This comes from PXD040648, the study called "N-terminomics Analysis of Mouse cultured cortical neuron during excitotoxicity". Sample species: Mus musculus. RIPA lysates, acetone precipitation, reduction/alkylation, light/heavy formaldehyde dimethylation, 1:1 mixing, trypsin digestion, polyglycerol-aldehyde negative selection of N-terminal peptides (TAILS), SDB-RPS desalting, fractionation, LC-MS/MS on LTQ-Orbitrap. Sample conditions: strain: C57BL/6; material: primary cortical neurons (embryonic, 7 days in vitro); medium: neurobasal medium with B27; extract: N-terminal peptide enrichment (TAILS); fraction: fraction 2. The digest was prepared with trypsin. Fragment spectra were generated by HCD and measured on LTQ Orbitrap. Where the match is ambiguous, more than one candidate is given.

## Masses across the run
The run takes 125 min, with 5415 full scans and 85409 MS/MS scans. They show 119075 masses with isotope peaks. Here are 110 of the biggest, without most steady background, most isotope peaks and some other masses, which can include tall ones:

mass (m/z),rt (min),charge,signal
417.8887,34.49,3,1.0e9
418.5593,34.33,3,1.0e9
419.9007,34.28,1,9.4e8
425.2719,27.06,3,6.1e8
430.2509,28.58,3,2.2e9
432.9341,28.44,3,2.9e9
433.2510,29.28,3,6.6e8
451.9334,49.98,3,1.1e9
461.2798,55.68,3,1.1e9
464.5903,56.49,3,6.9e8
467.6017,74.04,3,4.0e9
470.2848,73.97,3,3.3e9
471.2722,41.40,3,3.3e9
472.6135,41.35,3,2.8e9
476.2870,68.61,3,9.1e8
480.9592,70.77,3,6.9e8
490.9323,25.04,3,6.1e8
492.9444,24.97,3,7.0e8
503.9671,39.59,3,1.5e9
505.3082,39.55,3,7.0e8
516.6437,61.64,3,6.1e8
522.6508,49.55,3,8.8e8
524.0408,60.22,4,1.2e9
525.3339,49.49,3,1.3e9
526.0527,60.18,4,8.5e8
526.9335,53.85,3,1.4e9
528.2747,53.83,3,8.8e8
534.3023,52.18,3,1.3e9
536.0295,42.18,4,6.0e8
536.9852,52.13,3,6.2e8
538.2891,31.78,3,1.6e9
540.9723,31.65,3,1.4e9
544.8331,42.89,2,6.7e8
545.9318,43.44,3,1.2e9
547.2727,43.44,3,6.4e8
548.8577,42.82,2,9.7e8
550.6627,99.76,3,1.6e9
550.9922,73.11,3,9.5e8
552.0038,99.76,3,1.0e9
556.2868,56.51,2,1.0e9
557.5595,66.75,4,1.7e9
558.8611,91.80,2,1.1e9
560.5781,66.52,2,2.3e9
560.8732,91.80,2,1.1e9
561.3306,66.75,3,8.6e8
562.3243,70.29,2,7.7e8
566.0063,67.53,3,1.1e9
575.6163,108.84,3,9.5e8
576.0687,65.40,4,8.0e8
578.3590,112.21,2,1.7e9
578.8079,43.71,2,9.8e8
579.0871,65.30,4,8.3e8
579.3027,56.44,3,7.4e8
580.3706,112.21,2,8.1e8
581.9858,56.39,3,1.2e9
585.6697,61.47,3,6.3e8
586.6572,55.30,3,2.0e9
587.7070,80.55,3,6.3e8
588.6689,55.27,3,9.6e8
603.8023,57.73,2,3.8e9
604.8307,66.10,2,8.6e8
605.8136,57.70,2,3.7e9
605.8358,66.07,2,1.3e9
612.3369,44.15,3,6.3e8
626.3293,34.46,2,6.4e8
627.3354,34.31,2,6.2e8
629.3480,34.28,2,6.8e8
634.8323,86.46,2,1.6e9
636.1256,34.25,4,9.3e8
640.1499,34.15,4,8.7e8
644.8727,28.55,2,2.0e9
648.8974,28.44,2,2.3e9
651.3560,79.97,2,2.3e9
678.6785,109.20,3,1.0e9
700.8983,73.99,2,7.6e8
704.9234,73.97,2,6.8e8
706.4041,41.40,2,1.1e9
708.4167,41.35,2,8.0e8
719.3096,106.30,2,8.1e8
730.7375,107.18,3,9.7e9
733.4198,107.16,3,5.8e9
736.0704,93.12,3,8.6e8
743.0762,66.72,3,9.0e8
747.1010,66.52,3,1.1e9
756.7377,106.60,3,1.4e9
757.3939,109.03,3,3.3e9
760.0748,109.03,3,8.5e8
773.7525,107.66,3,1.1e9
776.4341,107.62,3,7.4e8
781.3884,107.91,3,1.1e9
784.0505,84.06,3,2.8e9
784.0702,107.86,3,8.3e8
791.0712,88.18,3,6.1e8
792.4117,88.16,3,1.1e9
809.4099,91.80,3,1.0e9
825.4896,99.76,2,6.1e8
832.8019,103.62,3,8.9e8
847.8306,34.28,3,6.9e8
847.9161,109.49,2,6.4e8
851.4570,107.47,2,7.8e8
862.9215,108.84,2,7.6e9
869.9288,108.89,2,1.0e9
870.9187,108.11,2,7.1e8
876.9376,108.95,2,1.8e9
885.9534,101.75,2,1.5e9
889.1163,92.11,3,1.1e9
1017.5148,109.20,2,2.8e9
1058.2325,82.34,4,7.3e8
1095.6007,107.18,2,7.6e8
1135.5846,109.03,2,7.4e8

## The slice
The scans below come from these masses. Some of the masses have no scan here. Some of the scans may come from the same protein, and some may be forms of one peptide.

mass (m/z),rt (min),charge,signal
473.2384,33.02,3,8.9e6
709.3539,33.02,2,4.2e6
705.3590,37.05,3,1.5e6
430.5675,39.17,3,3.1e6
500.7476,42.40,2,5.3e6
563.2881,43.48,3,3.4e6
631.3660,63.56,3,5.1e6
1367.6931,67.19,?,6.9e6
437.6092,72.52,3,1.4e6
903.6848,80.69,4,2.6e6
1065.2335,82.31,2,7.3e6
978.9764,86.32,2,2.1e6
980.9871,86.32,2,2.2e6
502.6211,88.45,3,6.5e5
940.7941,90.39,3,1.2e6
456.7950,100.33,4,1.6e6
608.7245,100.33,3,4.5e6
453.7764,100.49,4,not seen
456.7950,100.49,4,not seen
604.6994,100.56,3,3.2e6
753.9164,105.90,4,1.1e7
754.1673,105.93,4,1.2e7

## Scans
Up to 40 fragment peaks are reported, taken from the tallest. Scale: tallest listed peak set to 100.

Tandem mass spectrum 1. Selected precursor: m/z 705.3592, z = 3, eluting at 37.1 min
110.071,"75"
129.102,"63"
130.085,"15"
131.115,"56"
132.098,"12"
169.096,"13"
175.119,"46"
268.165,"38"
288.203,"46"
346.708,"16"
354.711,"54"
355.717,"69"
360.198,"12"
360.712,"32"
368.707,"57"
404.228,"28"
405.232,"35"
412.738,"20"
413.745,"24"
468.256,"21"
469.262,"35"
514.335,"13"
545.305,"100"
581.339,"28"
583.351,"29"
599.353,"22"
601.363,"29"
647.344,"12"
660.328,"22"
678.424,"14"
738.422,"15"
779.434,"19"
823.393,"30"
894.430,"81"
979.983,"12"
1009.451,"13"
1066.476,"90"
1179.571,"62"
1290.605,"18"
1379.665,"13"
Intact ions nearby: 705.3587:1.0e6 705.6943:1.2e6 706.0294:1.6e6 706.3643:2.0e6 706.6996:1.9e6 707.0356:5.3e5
Top hit: (me2)-QK(me2)QASHAQLGDAYDQEIR, 0.90
Peak assignments: 110.07 -> H immonium | 129.10 -> a1 | 175.12 -> y1 | 288.20 -> y2 | 360.20 -> b6-NH3^2 | 368.71 -> b6^2 | 404.23 -> b7^2 | 468.26 -> b8^2 | 545.31 -> y4 | 581.34 -> b5-H2O | 599.35 -> b5 | 660.33 -> y5 | 823.39 -> y6 | 894.43 -> y7 | 1009.45 -> y8 | 1066.48 -> y9 | 1179.57 -> y10 | 1290.61 -> y11-NH3

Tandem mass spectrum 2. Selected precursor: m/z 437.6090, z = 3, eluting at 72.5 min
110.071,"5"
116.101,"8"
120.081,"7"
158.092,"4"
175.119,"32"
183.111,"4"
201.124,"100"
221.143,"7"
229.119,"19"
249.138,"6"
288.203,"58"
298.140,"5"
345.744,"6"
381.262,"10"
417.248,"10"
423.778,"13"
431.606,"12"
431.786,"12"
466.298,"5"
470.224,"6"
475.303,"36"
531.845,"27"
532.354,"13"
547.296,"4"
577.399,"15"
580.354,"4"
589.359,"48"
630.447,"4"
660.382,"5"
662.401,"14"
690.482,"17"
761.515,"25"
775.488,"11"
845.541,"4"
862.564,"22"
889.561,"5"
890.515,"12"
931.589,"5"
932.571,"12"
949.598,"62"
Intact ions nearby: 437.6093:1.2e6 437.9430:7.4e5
Top hit: (me2+4)-TDISTALK(me2+4)EIR, 0.90
Peak assignments: 158.09 -> y1-NH3 | 175.12 -> y1 | 183.11 -> IS-H2O internal | 201.12 -> IS internal | 221.14 -> a2 | 229.12 -> DI internal | 249.14 -> b2 | 288.20 -> y2 | 345.74 -> y5^2 | 381.26 -> y6^2 | 417.25 -> y3 | 431.61 -> precursor-H2O^3 | 431.79 -> y7^2 | 466.30 -> y8-H2O^2 | 475.30 -> y8^2 | 531.85 -> y9^2 | 577.40 -> y4 | 580.35 -> y10-H2O^2 | 589.36 -> y10^2 | 690.48 -> y5 | 761.52 -> y6 | 845.54 -> y7-NH3 | 862.56 -> y7 | 931.59 -> y8-H2O | 932.57 -> y8-NH3 | 949.60 -> y8

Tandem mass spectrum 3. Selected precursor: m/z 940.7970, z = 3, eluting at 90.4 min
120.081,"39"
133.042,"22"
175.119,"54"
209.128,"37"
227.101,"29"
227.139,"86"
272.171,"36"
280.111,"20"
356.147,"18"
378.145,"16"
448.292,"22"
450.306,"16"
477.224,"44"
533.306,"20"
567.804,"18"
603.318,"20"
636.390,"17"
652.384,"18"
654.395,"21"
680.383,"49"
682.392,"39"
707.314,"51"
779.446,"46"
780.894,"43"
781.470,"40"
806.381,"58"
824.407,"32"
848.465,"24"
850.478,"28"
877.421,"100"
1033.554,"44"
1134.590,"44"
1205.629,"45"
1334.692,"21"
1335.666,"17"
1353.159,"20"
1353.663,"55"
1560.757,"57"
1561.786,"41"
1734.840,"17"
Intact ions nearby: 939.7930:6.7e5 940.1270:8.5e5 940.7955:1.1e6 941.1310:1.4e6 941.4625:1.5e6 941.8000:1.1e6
Top hit: (me2)-SK(me2)GFGFVC(cam)FSSPEEATK(me2)AVTEMNGR, 0.90
Peak assignments: 120.08 -> F immonium | 133.04 -> C(cam) immonium | 175.12 -> y1 | 227.10 -> PE internal | 356.15 -> PEE internal | 477.22 -> y4 | 533.31 -> b5 | 567.80 -> y10^2 | 603.32 -> y11^2 | 652.38 -> a6 | 680.38 -> b6 | 707.31 -> y6 | 779.45 -> b7 | 780.89 -> y14^2 | 806.38 -> y7 | 824.41 -> y15^2 | 877.42 -> y8 | 1033.55 -> y9 | 1134.59 -> y10 | 1205.63 -> y11 | 1334.69 -> y12 | 1353.16 -> y24^2 | 1353.66 -> y24^2 13C | 1560.76 -> y14 | 1734.84 -> y16

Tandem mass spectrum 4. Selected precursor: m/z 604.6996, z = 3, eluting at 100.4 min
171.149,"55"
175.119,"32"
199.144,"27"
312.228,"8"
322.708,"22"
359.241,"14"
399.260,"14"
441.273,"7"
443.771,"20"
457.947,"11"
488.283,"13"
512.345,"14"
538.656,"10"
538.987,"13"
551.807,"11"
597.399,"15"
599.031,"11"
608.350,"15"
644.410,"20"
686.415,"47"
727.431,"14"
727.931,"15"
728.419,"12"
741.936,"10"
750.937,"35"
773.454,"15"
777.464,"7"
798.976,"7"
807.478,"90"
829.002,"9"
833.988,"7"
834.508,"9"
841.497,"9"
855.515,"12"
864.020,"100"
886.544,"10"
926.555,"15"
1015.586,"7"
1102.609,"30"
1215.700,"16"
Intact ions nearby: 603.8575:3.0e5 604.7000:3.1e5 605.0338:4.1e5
Top hit: (me2)-GILEK(me2)ISEIEK(me2)EIAR, 0.90
Peak assignments: 171.15 -> a2 | 175.12 -> y1 | 199.14 -> b2 | 312.23 -> b3 | 322.71 -> y5^2 | 359.24 -> y3 | 399.26 -> b7^2 | 441.27 -> b4 | 443.77 -> y7^2 | 488.28 -> y4 | 512.35 -> ILEK(me2) internal | 538.66 -> y13^3 | 538.99 -> y13^3 13C | 551.81 -> y9^2 | 597.40 -> b5 | 599.03 -> precursor-NH3^3 | 608.35 -> y10^2 | 644.41 -> y5 | 686.42 -> y11^2 | 727.43 -> b12^2 | 727.93 -> b12^2 13C | 741.94 -> y12-H2O^2 | 750.94 -> y12^2 | 773.45 -> y6 | 807.48 -> y13^2 | 855.52 -> y14-NH3^2 | 864.02 -> y14^2 | 886.54 -> y7 | 926.56 -> b8 | 1015.59 -> y8 | 1102.61 -> y9 | 1215.70 -> y10

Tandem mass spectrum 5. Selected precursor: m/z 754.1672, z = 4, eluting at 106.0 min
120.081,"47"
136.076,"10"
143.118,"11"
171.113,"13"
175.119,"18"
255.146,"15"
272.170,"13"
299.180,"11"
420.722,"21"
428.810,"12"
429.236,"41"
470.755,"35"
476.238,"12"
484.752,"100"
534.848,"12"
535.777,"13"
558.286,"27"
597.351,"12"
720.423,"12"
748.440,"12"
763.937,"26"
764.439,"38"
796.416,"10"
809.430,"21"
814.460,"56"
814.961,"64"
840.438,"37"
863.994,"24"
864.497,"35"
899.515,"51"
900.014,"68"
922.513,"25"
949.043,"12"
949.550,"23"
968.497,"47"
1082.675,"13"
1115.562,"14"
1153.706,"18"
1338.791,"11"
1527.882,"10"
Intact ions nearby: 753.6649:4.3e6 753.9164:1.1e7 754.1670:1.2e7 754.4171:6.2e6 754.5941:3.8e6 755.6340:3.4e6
Top hit: none found

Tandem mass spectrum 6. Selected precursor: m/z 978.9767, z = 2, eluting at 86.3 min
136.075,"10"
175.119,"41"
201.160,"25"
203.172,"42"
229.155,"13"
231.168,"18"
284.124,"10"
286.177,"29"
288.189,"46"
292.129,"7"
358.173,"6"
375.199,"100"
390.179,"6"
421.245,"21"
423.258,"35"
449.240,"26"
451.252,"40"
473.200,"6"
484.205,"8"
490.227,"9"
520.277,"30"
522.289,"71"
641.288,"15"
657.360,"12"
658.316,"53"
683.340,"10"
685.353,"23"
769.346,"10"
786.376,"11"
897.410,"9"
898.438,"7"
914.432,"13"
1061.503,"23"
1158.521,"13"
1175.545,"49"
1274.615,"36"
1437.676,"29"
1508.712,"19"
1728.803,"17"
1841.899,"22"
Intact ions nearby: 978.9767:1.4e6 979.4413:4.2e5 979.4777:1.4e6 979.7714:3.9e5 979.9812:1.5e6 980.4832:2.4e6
Top hit: (me2)-SLGYAYVNFQQPADAER, 0.90
Peak assignments: 136.08 -> Y immonium | 175.12 -> y1 | 201.16 -> a2 | 229.16 -> b2 | 284.12 -> PAD internal | 286.18 -> b3 | 292.13 -> GYA internal | 358.17 -> y3-NH3 | 375.20 -> y3 | 390.18 -> NFQ internal | 421.25 -> a4 | 449.24 -> b4 | 473.20 -> y4-NH3 | 484.21 -> PADAE internal | 490.23 -> y4 | 520.28 -> b5 | 641.29 -> y6-NH3 | 658.32 -> y6 | 683.34 -> b6 | 769.35 -> y7-NH3 | 786.38 -> y7 | 897.41 -> y8-NH3 | 914.43 -> y8 | 1061.50 -> y9 | 1158.52 -> y10-NH3 | 1175.55 -> y10 | 1274.62 -> y11 | 1437.68 -> y12 | 1508.71 -> y13 | 1728.80 -> y15 | 1841.90 -> y16

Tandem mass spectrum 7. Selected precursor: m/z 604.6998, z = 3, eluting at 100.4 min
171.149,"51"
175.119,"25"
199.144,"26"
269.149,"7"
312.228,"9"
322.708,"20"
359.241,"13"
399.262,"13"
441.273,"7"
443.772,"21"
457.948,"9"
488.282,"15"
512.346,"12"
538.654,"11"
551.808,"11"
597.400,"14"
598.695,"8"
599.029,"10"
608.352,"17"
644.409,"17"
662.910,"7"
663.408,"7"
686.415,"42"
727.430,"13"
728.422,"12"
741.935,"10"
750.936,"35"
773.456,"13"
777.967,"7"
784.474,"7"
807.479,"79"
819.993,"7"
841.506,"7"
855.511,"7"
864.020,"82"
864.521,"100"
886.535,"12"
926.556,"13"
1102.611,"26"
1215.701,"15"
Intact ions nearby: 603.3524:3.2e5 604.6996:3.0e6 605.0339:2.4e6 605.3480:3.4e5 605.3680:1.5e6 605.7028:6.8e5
The same precursor as scan 4 and at about the same time. The peaks in common include scan 4's y9^2, y10, y10^2, y11^2, y12^2, y13^2, y13^3 and y14^2.
Top hit: (me2)-GILEK(me2)ISEIEK(me2)EIAR, 0.90
Peak assignments: 171.15 -> a2 | 175.12 -> y1 | 199.14 -> b2 | 312.23 -> b3 | 322.71 -> y5^2 | 359.24 -> y3 | 399.26 -> b7^2 | 441.27 -> b4 | 443.77 -> y7^2 | 488.28 -> y4 | 512.35 -> ILEK(me2) internal | 538.65 -> y13^3 | 551.81 -> y9^2 | 597.40 -> b5 | 598.70 -> precursor-H2O^3 | 599.03 -> precursor-NH3^3 | 608.35 -> y10^2 | 644.41 -> y5 | 662.91 -> b11^2 | 663.41 -> b11^2 13C | 686.42 -> y11^2 | 727.43 -> b12^2 | 741.94 -> y12-H2O^2 | 750.94 -> y12^2 | 773.46 -> y6 | 807.48 -> y13^2 | 855.51 -> y14-NH3^2 | 864.02 -> y14^2 | 864.52 -> y14^2 13C | 886.54 -> y7 | 926.56 -> b8 | 1102.61 -> y9 | 1215.70 -> y10

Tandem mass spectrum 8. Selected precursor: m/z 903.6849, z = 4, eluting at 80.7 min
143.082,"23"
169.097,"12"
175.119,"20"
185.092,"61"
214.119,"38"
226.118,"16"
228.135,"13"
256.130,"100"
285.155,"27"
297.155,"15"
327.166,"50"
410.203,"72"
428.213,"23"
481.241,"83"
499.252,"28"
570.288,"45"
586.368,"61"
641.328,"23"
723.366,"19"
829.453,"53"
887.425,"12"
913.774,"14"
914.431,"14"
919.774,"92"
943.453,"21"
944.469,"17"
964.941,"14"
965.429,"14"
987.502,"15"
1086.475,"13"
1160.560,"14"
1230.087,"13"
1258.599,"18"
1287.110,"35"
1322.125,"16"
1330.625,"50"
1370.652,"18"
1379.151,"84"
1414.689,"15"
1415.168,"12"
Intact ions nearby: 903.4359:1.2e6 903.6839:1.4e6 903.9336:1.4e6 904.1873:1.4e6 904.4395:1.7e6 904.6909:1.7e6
Top hit: AAAAATAAAAAAPSGGGGGGEEERLEEKSEDQDLQGLR, 0.60
Peak assignments: 143.08 -> b2 | 175.12 -> y1 | 214.12 -> b3 | 256.13 -> APS internal | 285.16 -> b4 | 327.17 -> AAPS internal | 586.37 -> y5 | 829.45 -> y7 | 1160.56 -> y10

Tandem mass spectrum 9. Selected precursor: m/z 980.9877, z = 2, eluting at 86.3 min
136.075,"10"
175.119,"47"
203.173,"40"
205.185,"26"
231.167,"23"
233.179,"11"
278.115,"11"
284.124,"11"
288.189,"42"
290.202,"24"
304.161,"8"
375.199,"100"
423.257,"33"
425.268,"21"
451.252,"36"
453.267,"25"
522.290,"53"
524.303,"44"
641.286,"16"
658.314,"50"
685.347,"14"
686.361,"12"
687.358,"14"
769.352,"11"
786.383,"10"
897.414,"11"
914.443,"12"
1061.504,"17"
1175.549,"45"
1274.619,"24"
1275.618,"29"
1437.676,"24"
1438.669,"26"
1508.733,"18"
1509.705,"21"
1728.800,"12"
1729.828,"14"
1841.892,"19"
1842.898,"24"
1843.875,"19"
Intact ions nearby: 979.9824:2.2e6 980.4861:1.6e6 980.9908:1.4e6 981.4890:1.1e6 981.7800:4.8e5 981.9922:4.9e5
Compared with scan 6, the neutral mass is about 4.02 Da heavier. Recurring here: that scan's y8, y9, y10, y11, y12, y13, y15 and y16. Moved by the same mass: scan 6's b2 to 233.18, b3 to 290.20, b4 to 453.27, b5 to 524.30, b6 to 687.36.
Top hit: (me2+4)-SLGYAYVNFQQPADAER, 0.90
Peak assignments: 136.08 -> Y immonium | 175.12 -> y1 | 205.19 -> a2 | 233.18 -> b2 | 284.12 -> PAD internal | 290.20 -> b3 | 304.16 -> y2 | 375.20 -> y3 | 425.27 -> a4 | 453.27 -> b4 | 524.30 -> b5 | 641.29 -> y6-NH3 | 658.31 -> y6 | 687.36 -> b6 | 769.35 -> y7-NH3 | 786.38 -> y7 | 897.41 -> y8-NH3 | 914.44 -> y8 | 1061.50 -> y9 | 1175.55 -> y10 | 1274.62 -> y11 | 1275.62 -> y11 13C | 1437.68 -> y12 | 1438.67 -> y12 13C | 1508.73 -> y13 | 1728.80 -> y15 | 1841.89 -> y16 | 1842.90 -> y16 13C

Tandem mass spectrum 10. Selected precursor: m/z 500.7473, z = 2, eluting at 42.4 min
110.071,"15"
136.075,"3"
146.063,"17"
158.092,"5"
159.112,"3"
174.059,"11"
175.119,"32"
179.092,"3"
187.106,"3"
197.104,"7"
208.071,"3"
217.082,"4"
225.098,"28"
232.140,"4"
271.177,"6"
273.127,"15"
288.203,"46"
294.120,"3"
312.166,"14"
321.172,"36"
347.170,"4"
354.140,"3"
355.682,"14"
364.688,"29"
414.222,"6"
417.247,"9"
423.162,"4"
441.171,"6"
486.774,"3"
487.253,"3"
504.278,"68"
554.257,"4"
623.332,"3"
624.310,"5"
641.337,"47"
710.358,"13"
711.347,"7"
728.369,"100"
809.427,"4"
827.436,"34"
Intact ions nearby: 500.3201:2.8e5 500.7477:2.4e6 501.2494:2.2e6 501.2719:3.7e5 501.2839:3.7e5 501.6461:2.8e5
Top hit: (ac)-MVSHSELR, 0.99
Peak assignments: 110.07 -> H immonium | 146.06 -> a1 | 158.09 -> y1-NH3 | 159.11 -> VS-CO internal | 174.06 -> b1 | 175.12 -> y1 | 187.11 -> VS internal | 197.10 -> SH-CO internal | 217.08 -> SE internal | 225.10 -> SH internal | 271.18 -> y2-NH3 | 273.13 -> b2 | 288.20 -> y2 | 312.17 -> y5-H2O^2 | 321.17 -> y5^2 | 354.14 -> HSE internal | 355.68 -> y6-H2O^2 | 364.69 -> y6^2 | 414.22 -> y7^2 | 417.25 -> y3 | 441.17 -> SHSE internal | 487.25 -> y4-NH3 | 504.28 -> y4 | 623.33 -> y5-H2O | 624.31 -> y5-NH3 | 641.34 -> y5 | 710.36 -> y6-H2O | 711.35 -> y6-NH3 | 728.37 -> y6 | 809.43 -> y7-H2O | 827.44 -> y7

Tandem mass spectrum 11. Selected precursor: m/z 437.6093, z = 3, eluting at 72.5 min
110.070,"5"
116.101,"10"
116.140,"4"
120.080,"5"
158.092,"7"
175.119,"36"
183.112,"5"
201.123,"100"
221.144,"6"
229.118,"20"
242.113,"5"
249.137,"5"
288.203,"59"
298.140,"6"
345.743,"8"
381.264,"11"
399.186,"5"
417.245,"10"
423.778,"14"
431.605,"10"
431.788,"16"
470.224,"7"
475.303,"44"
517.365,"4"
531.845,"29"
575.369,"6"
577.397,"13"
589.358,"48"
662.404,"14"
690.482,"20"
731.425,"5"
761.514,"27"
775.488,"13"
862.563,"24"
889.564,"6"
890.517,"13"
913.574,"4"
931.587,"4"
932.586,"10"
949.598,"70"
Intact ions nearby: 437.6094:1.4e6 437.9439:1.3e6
The same precursor as scan 2 and at about the same time. Shared peaks include that scan's y6, y6^2, y7, y7^2, y8, y8^2, y9^2 and y10^2.
Top hit: (me2+4)-TDISTALK(me2+4)EIR, 0.90
Peak assignments: 158.09 -> y1-NH3 | 175.12 -> y1 | 183.11 -> IS-H2O internal | 201.12 -> IS internal | 221.14 -> a2 | 229.12 -> DI internal | 249.14 -> b2 | 288.20 -> y2 | 345.74 -> y5^2 | 381.26 -> y6^2 | 417.25 -> y3 | 431.61 -> precursor-H2O^3 | 431.79 -> y7^2 | 475.30 -> y8^2 | 531.85 -> y9^2 | 577.40 -> y4 | 589.36 -> y10^2 | 690.48 -> y5 | 761.51 -> y6 | 862.56 -> y7 | 931.59 -> y8-H2O | 949.60 -> y8

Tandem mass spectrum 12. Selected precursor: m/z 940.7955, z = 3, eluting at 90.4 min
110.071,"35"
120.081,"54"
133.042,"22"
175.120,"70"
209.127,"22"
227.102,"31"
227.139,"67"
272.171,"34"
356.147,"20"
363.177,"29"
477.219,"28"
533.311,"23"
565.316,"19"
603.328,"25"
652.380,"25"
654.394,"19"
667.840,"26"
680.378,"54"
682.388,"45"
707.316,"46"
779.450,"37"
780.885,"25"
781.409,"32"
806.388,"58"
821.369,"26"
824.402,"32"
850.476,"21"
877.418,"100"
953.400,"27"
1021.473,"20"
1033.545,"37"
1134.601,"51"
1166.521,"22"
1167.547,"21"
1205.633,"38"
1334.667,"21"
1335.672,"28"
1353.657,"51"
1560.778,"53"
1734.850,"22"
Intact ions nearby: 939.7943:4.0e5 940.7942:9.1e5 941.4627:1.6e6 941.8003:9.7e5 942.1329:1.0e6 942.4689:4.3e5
Same precursor as scan 3 and at about the same time. The peaks in common include scan 3's y10, y11, y11^2, y12, y14, y14^2, y15^2 and y16.
Top hit: (me2)-SK(me2)GFGFVC(cam)FSSPEEATK(me2)AVTEMNGR, 0.90
Peak assignments: 120.08 -> F immonium | 133.04 -> C(cam) immonium | 175.12 -> y1 | 227.10 -> PE internal | 356.15 -> PEE internal | 477.22 -> y4 | 533.31 -> b5 | 603.33 -> y11^2 | 652.38 -> a6 | 667.84 -> y12^2 | 680.38 -> b6 | 707.32 -> y6 | 779.45 -> b7 | 780.89 -> y14^2 | 806.39 -> y7 | 824.40 -> y15^2 | 877.42 -> y8 | 1021.47 -> y18^2 | 1033.55 -> y9 | 1134.60 -> y10 | 1205.63 -> y11 | 1334.67 -> y12 | 1335.67 -> y12 13C | 1560.78 -> y14 | 1734.85 -> y16

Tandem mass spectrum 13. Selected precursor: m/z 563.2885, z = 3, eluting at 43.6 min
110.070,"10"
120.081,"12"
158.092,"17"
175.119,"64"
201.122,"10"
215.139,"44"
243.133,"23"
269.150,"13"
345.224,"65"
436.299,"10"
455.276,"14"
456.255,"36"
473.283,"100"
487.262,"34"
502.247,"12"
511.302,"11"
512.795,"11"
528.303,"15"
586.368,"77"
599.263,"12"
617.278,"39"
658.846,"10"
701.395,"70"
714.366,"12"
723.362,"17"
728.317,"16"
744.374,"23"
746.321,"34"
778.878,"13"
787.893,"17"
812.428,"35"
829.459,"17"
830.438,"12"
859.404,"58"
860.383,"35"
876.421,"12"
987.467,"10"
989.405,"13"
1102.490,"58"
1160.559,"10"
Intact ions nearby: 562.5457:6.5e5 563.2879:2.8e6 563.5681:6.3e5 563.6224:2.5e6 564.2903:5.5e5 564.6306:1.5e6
Top hit: LEEK(me2)SEDQDLQGLR, 0.90
Peak assignments: 158.09 -> y1-NH3 | 175.12 -> y1 | 215.14 -> a2 | 243.13 -> b2 | 345.22 -> y3 | 455.28 -> y4-H2O | 456.26 -> y4-NH3 | 473.28 -> y4 | 502.25 -> EEK(me2)S internal | 528.30 -> b4 | 586.37 -> y5 | 658.85 -> y11^2 | 701.40 -> y6 | 714.37 -> y12-H2O^2 | 723.36 -> y12^2 | 744.37 -> b6 | 778.88 -> y13-H2O^2 | 787.89 -> y13^2 | 812.43 -> y7-NH3 | 829.46 -> y7 | 859.40 -> b7 | 987.47 -> b8 | 1102.49 -> b9 | 1160.56 -> y10

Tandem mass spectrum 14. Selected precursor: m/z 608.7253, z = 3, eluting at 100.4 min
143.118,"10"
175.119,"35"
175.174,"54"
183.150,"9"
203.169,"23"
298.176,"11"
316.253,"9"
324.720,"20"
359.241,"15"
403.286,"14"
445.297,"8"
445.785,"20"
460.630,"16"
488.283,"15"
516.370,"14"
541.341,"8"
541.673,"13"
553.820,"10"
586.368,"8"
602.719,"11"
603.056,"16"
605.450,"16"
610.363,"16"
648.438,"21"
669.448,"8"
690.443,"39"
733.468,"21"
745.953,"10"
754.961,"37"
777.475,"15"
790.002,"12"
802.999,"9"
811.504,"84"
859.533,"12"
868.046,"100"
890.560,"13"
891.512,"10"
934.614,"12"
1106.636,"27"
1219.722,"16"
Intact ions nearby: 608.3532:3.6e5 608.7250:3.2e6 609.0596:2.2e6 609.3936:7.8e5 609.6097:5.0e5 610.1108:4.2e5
Relative to scan 7, the neutral mass is about 12.08 Da heavier. Recurring here: that scan's y1, y3 and y4. Moved by the same mass, divided by the ion's charge: that scan's b12^2 to 733.47.
Top hit: (me2+4)-GILEK(me2+4)ISEIEK(me2+4)EIAR, 0.90
Peak assignments: 175.12 -> y1 | 175.17 -> a2 | 203.17 -> b2 | 316.25 -> b3 | 324.72 -> y5^2 | 359.24 -> y3 | 403.29 -> b7^2 | 445.30 -> b4 | 445.79 -> y7^2 | 488.28 -> y4 | 516.37 -> ILEK(me2+4) internal | 541.34 -> y13^3 | 541.67 -> y13^3 13C | 553.82 -> y9^2 | 602.72 -> precursor-H2O^3 | 603.06 -> precursor-H2O^3 13C | 605.45 -> b5 | 610.36 -> y10^2 | 648.44 -> y5 | 690.44 -> y11^2 | 733.47 -> b12^2 | 745.95 -> y12-H2O^2 | 754.96 -> y12^2 | 777.48 -> y6 | 811.50 -> y13^2 | 859.53 -> y14-NH3^2 | 868.05 -> y14^2 | 890.56 -> y7 | 934.61 -> b8 | 1106.64 -> y9 | 1219.72 -> y10

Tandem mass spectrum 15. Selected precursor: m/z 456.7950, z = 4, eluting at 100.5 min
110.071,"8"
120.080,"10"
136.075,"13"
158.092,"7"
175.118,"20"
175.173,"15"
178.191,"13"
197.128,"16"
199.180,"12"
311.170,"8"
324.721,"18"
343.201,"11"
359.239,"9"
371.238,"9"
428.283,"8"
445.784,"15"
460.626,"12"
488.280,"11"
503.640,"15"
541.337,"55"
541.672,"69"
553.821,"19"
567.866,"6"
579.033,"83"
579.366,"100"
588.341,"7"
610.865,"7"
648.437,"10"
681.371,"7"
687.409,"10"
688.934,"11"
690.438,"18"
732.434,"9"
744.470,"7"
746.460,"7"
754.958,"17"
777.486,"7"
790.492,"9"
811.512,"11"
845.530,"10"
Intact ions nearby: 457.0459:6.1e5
Same neutral mass as scan 14, at another charge and at about the same time. Shared peaks include scan 14's y5^2, y6, y7^2, y9^2, y11^2, y12^2, y13^2 and y13^3.
Top hit: (me2+4)-GILEK(me2+4)ISEIEK(me2+4)EIAR, 0.90
Peak assignments: 158.09 -> y1-NH3 | 175.12 -> y1 | 175.17 -> a2 | 324.72 -> y5^2 | 359.24 -> y3 | 445.78 -> y7^2 | 460.63 -> y11^3 | 488.28 -> y4 | 503.64 -> y12^3 | 541.34 -> y13^3 | 541.67 -> y13^3 13C | 553.82 -> y9^2 | 579.03 -> y14^3 | 579.37 -> y14^3 13C | 648.44 -> y5 | 690.44 -> y11^2 | 746.46 -> y12-NH3^2 | 754.96 -> y12^2 | 777.49 -> y6 | 811.51 -> y13^2

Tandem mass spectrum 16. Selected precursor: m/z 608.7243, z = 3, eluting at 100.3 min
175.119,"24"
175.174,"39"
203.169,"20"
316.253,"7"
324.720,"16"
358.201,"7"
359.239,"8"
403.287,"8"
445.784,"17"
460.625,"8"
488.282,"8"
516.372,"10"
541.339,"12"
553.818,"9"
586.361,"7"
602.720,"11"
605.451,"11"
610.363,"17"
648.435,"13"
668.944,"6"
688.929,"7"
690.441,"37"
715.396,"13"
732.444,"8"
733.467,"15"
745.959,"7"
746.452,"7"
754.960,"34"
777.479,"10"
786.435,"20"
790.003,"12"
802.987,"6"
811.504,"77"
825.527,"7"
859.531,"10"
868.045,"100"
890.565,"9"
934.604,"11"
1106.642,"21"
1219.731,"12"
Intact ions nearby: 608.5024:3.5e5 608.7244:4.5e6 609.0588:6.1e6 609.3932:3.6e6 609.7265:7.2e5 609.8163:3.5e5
Same neutral mass as scan 15, at another charge and at about the same time. Recurring here: scan 15's y5^2, y6, y7^2, y9^2, y11^2, y12^2, y13^2 and y13^3.
Top hit: (me2+4)-GILEK(me2+4)ISEIEK(me2+4)EIAR, 0.90
Peak assignments: 175.12 -> y1 | 175.17 -> a2 | 203.17 -> b2 | 316.25 -> b3 | 324.72 -> y5^2 | 359.24 -> y3 | 403.29 -> b7^2 | 445.78 -> y7^2 | 488.28 -> y4 | 516.37 -> ILEK(me2+4) internal | 541.34 -> y13^3 | 553.82 -> y9^2 | 602.72 -> precursor-H2O^3 | 605.45 -> b5 | 610.36 -> y10^2 | 648.44 -> y5 | 668.94 -> b11^2 | 690.44 -> y11^2 | 733.47 -> b12^2 | 745.96 -> y12-H2O^2 | 746.45 -> y12-NH3^2 | 754.96 -> y12^2 | 777.48 -> y6 | 790.00 -> b13^2 | 802.99 -> y13-NH3^2 | 811.50 -> y13^2 | 825.53 -> b14^2 | 859.53 -> y14-NH3^2 | 868.05 -> y14^2 | 890.57 -> y7 | 934.60 -> b8 | 1106.64 -> y9 | 1219.73 -> y10

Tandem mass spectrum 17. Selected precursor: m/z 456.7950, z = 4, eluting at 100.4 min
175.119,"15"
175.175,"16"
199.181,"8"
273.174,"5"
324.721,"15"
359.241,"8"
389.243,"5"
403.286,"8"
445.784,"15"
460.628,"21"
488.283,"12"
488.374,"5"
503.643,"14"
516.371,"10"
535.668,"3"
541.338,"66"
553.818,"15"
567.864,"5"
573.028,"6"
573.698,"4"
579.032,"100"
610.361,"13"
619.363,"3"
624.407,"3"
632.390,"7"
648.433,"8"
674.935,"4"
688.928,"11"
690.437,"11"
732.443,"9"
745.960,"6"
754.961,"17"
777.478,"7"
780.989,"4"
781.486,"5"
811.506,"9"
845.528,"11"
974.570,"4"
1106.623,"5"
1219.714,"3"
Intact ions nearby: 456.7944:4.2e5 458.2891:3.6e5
The same precursor as scan 15 and at about the same time. The peaks in common include that scan's y9^2, y11^2, y11^3, y12^2, y12^3, y13^2, y13^3 and y14^3.
Top hit: (me2+4)-GILEK(me2+4)ISEIEK(me2+4)EIAR, 0.90
Peak assignments: 175.12 -> y1 | 175.18 -> a2 | 324.72 -> y5^2 | 359.24 -> y3 | 389.24 -> y6^2 | 403.29 -> b7^2 | 445.78 -> y7^2 | 460.63 -> y11^3 | 488.28 -> y4 | 503.64 -> y12^3 | 516.37 -> ILEK(me2+4) internal | 541.34 -> y13^3 | 553.82 -> y9^2 | 579.03 -> y14^3 | 610.36 -> y10^2 | 648.43 -> y5 | 690.44 -> y11^2 | 745.96 -> y12-H2O^2 | 754.96 -> y12^2 | 777.48 -> y6 | 811.51 -> y13^2 | 1219.71 -> y10

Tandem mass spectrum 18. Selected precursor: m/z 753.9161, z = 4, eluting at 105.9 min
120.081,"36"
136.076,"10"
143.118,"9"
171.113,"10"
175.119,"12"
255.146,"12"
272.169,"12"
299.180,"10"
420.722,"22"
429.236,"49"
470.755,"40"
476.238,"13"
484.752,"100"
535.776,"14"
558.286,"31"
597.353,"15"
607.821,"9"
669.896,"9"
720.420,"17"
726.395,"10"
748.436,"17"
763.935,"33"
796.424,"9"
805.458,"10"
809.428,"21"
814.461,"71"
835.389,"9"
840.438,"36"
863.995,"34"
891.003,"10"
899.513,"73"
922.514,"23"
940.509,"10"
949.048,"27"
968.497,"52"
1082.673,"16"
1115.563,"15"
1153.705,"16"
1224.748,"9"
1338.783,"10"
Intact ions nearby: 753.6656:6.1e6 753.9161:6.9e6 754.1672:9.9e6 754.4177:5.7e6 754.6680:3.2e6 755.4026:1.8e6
Top hit: no confident match

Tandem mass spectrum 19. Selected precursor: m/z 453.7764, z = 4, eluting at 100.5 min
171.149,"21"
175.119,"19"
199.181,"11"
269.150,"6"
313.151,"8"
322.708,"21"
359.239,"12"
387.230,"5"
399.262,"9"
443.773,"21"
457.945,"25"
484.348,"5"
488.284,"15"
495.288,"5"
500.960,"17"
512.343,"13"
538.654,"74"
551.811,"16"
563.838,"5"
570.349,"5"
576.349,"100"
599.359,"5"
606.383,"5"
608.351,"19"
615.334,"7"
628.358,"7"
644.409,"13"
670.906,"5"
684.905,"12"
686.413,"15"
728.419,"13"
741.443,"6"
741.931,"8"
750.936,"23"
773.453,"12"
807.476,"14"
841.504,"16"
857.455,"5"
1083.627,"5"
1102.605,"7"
The same neutral mass as scan 4, in a different charge state and at about the same time. The peaks in common include that scan's y7^2, y9, y9^2, y10^2, y11^2, y12^2, y13^2 and y13^3.
Top hit: (me2)-GILEK(me2)ISEIEK(me2)EIAR, 0.90
Peak assignments: 171.15 -> a2 | 175.12 -> y1 | 322.71 -> y5^2 | 359.24 -> y3 | 387.23 -> y6^2 | 399.26 -> b7^2 | 443.77 -> y7^2 | 457.95 -> y11^3 | 488.28 -> y4 | 500.96 -> y12^3 | 512.34 -> ILEK(me2) internal | 538.65 -> y13^3 | 551.81 -> y9^2 | 576.35 -> y14^3 | 608.35 -> y10^2 | 644.41 -> y5 | 686.41 -> y11^2 | 741.93 -> y12-H2O^2 | 750.94 -> y12^2 | 773.45 -> y6 | 807.48 -> y13^2 | 1102.61 -> y9

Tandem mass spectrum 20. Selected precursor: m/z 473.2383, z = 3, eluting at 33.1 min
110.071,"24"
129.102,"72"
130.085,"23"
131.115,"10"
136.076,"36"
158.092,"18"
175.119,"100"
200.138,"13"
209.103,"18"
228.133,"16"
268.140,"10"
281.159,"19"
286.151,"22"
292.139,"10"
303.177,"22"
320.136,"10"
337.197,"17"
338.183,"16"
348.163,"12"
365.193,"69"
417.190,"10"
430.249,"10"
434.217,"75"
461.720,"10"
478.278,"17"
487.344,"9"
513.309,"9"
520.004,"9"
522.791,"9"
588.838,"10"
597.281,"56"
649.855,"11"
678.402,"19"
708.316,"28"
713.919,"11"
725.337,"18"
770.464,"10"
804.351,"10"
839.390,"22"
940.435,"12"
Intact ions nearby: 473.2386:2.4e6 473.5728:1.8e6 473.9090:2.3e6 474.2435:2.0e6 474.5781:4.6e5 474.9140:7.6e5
Top hit: (me2)-QAHLTNQYMQR, 0.90
Peak assignments: 110.07 -> H immonium | 129.10 -> a1 | 136.08 -> Y immonium | 158.09 -> y1-NH3 | 175.12 -> y1 | 200.14 -> a2 | 209.10 -> y3-NH3^2 | 228.13 -> b2 | 281.16 -> b5-H2O^2 | 286.15 -> y2-NH3 | 303.18 -> y2 | 337.20 -> a3 | 338.18 -> b6-H2O^2 | 348.16 -> b3-NH3 | 365.19 -> b3 | 417.19 -> y3-NH3 | 434.22 -> y3 | 478.28 -> b4 | 597.28 -> y4 | 708.32 -> y5-NH3 | 725.34 -> y5 | 839.39 -> y6 | 940.44 -> y7

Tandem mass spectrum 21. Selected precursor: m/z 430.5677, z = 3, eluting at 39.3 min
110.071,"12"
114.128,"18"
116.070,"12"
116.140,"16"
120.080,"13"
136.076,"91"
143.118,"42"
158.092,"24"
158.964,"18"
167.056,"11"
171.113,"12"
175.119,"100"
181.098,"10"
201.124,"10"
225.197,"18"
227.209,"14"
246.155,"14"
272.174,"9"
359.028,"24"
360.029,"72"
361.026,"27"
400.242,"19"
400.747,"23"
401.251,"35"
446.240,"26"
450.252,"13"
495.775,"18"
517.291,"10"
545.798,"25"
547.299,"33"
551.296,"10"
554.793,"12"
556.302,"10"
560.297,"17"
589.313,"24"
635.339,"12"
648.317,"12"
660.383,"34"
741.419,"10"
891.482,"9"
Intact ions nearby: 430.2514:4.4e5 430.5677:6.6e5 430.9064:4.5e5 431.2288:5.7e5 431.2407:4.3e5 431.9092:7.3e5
Top hit: GLEVSK(me2)C(cam)EIAR, 0.90
Peak assignments: 143.12 -> a2 | 158.09 -> y1-NH3 | 171.11 -> b2 | 175.12 -> y1 | 246.16 -> y2 | 446.24 -> y7^2 | 495.78 -> y8^2 | 551.30 -> y9-H2O^2 | 560.30 -> y9^2 | 648.32 -> y5 | 891.48 -> y7

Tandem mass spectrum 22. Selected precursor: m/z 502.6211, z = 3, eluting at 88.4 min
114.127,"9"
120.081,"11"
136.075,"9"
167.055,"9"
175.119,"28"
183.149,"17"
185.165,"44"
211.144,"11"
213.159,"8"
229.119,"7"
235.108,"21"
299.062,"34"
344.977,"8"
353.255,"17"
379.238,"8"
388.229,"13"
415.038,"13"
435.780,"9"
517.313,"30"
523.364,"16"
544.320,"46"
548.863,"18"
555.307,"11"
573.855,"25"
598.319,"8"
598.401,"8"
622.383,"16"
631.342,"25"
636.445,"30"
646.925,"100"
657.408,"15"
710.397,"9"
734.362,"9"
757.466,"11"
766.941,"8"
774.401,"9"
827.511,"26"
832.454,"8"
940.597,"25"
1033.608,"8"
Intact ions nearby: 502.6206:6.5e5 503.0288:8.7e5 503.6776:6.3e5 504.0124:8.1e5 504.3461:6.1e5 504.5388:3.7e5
Top hit: DFPLYLGK(me2)NVVGR, 0.90
Peak assignments: 120.08 -> F immonium | 136.08 -> Y immonium | 175.12 -> y1 | 235.11 -> a2 | 379.24 -> y7^2 | 435.78 -> y8^2 | 517.31 -> y9^2 | 544.32 -> y5 | 573.86 -> y10^2 | 622.38 -> y11^2 | 757.47 -> y7 | 1033.61 -> y9

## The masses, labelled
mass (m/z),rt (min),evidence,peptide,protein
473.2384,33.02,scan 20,(me2)-QAHLTNQYMQR,Pabpc1
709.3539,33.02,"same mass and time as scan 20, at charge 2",(me2)-QAHLTNQYMQR,Pabpc1
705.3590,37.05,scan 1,(me2)-QK(me2)QASHAQLGDAYDQEIR,Nefm
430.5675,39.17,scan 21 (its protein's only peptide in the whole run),GLEVSK(me2)C(cam)EIAR,Coro1b (rests on one peptide)
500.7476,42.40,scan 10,(ac)-MVSHSELR,Psph
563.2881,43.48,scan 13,LEEK(me2)SEDQDLQGLR,Mecp2 (or a close relative)
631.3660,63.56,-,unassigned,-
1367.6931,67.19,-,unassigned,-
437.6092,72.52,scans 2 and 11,(me2+4)-TDISTALK(me2+4)EIR,Nefm
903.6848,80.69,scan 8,AAAAATAAAAAAPSGGGGGGEEERLEEKSEDQDLQGLR (uncertain),"Mecp2 (or a close relative), if the peptide is right"
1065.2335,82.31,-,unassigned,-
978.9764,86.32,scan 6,(me2)-SLGYAYVNFQQPADAER,Pabpc1
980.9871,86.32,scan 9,(me2+4)-SLGYAYVNFQQPADAER,Pabpc1
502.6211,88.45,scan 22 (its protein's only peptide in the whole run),DFPLYLGK(me2)NVVGR,Mdc1 (rests on one peptide)
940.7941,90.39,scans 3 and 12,(me2)-SK(me2)GFGFVC(cam)FSSPEEATK(me2)AVTEMNGR,Pabpc1 (or a close relative)
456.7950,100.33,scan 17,(me2+4)-GILEK(me2+4)ISEIEK(me2+4)EIAR,Drg2
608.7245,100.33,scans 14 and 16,(me2+4)-GILEK(me2+4)ISEIEK(me2+4)EIAR,Drg2
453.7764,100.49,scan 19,(me2)-GILEK(me2)ISEIEK(me2)EIAR,Drg2
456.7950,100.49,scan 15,(me2+4)-GILEK(me2+4)ISEIEK(me2+4)EIAR,Drg2
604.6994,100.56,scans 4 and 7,(me2)-GILEK(me2)ISEIEK(me2)EIAR,Drg2
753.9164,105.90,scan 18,unassigned,-
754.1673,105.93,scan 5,unassigned,-

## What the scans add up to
- Scans 1, 2 and 11: 2 peptides of Neurofilament medium polypeptide (Nefm, P08553). These scans cover residues 136-153 and 262-272 of its 848 residues.
- Scans 3, 6, 9, 12 and 20: 3 peptides of Polyadenylate-binding protein 1 (Pabpc1, P29341). These scans cover residues 51-67, 332-356 and 375-385 of its 636 residues. 1 of the peptides could also come from a close relative.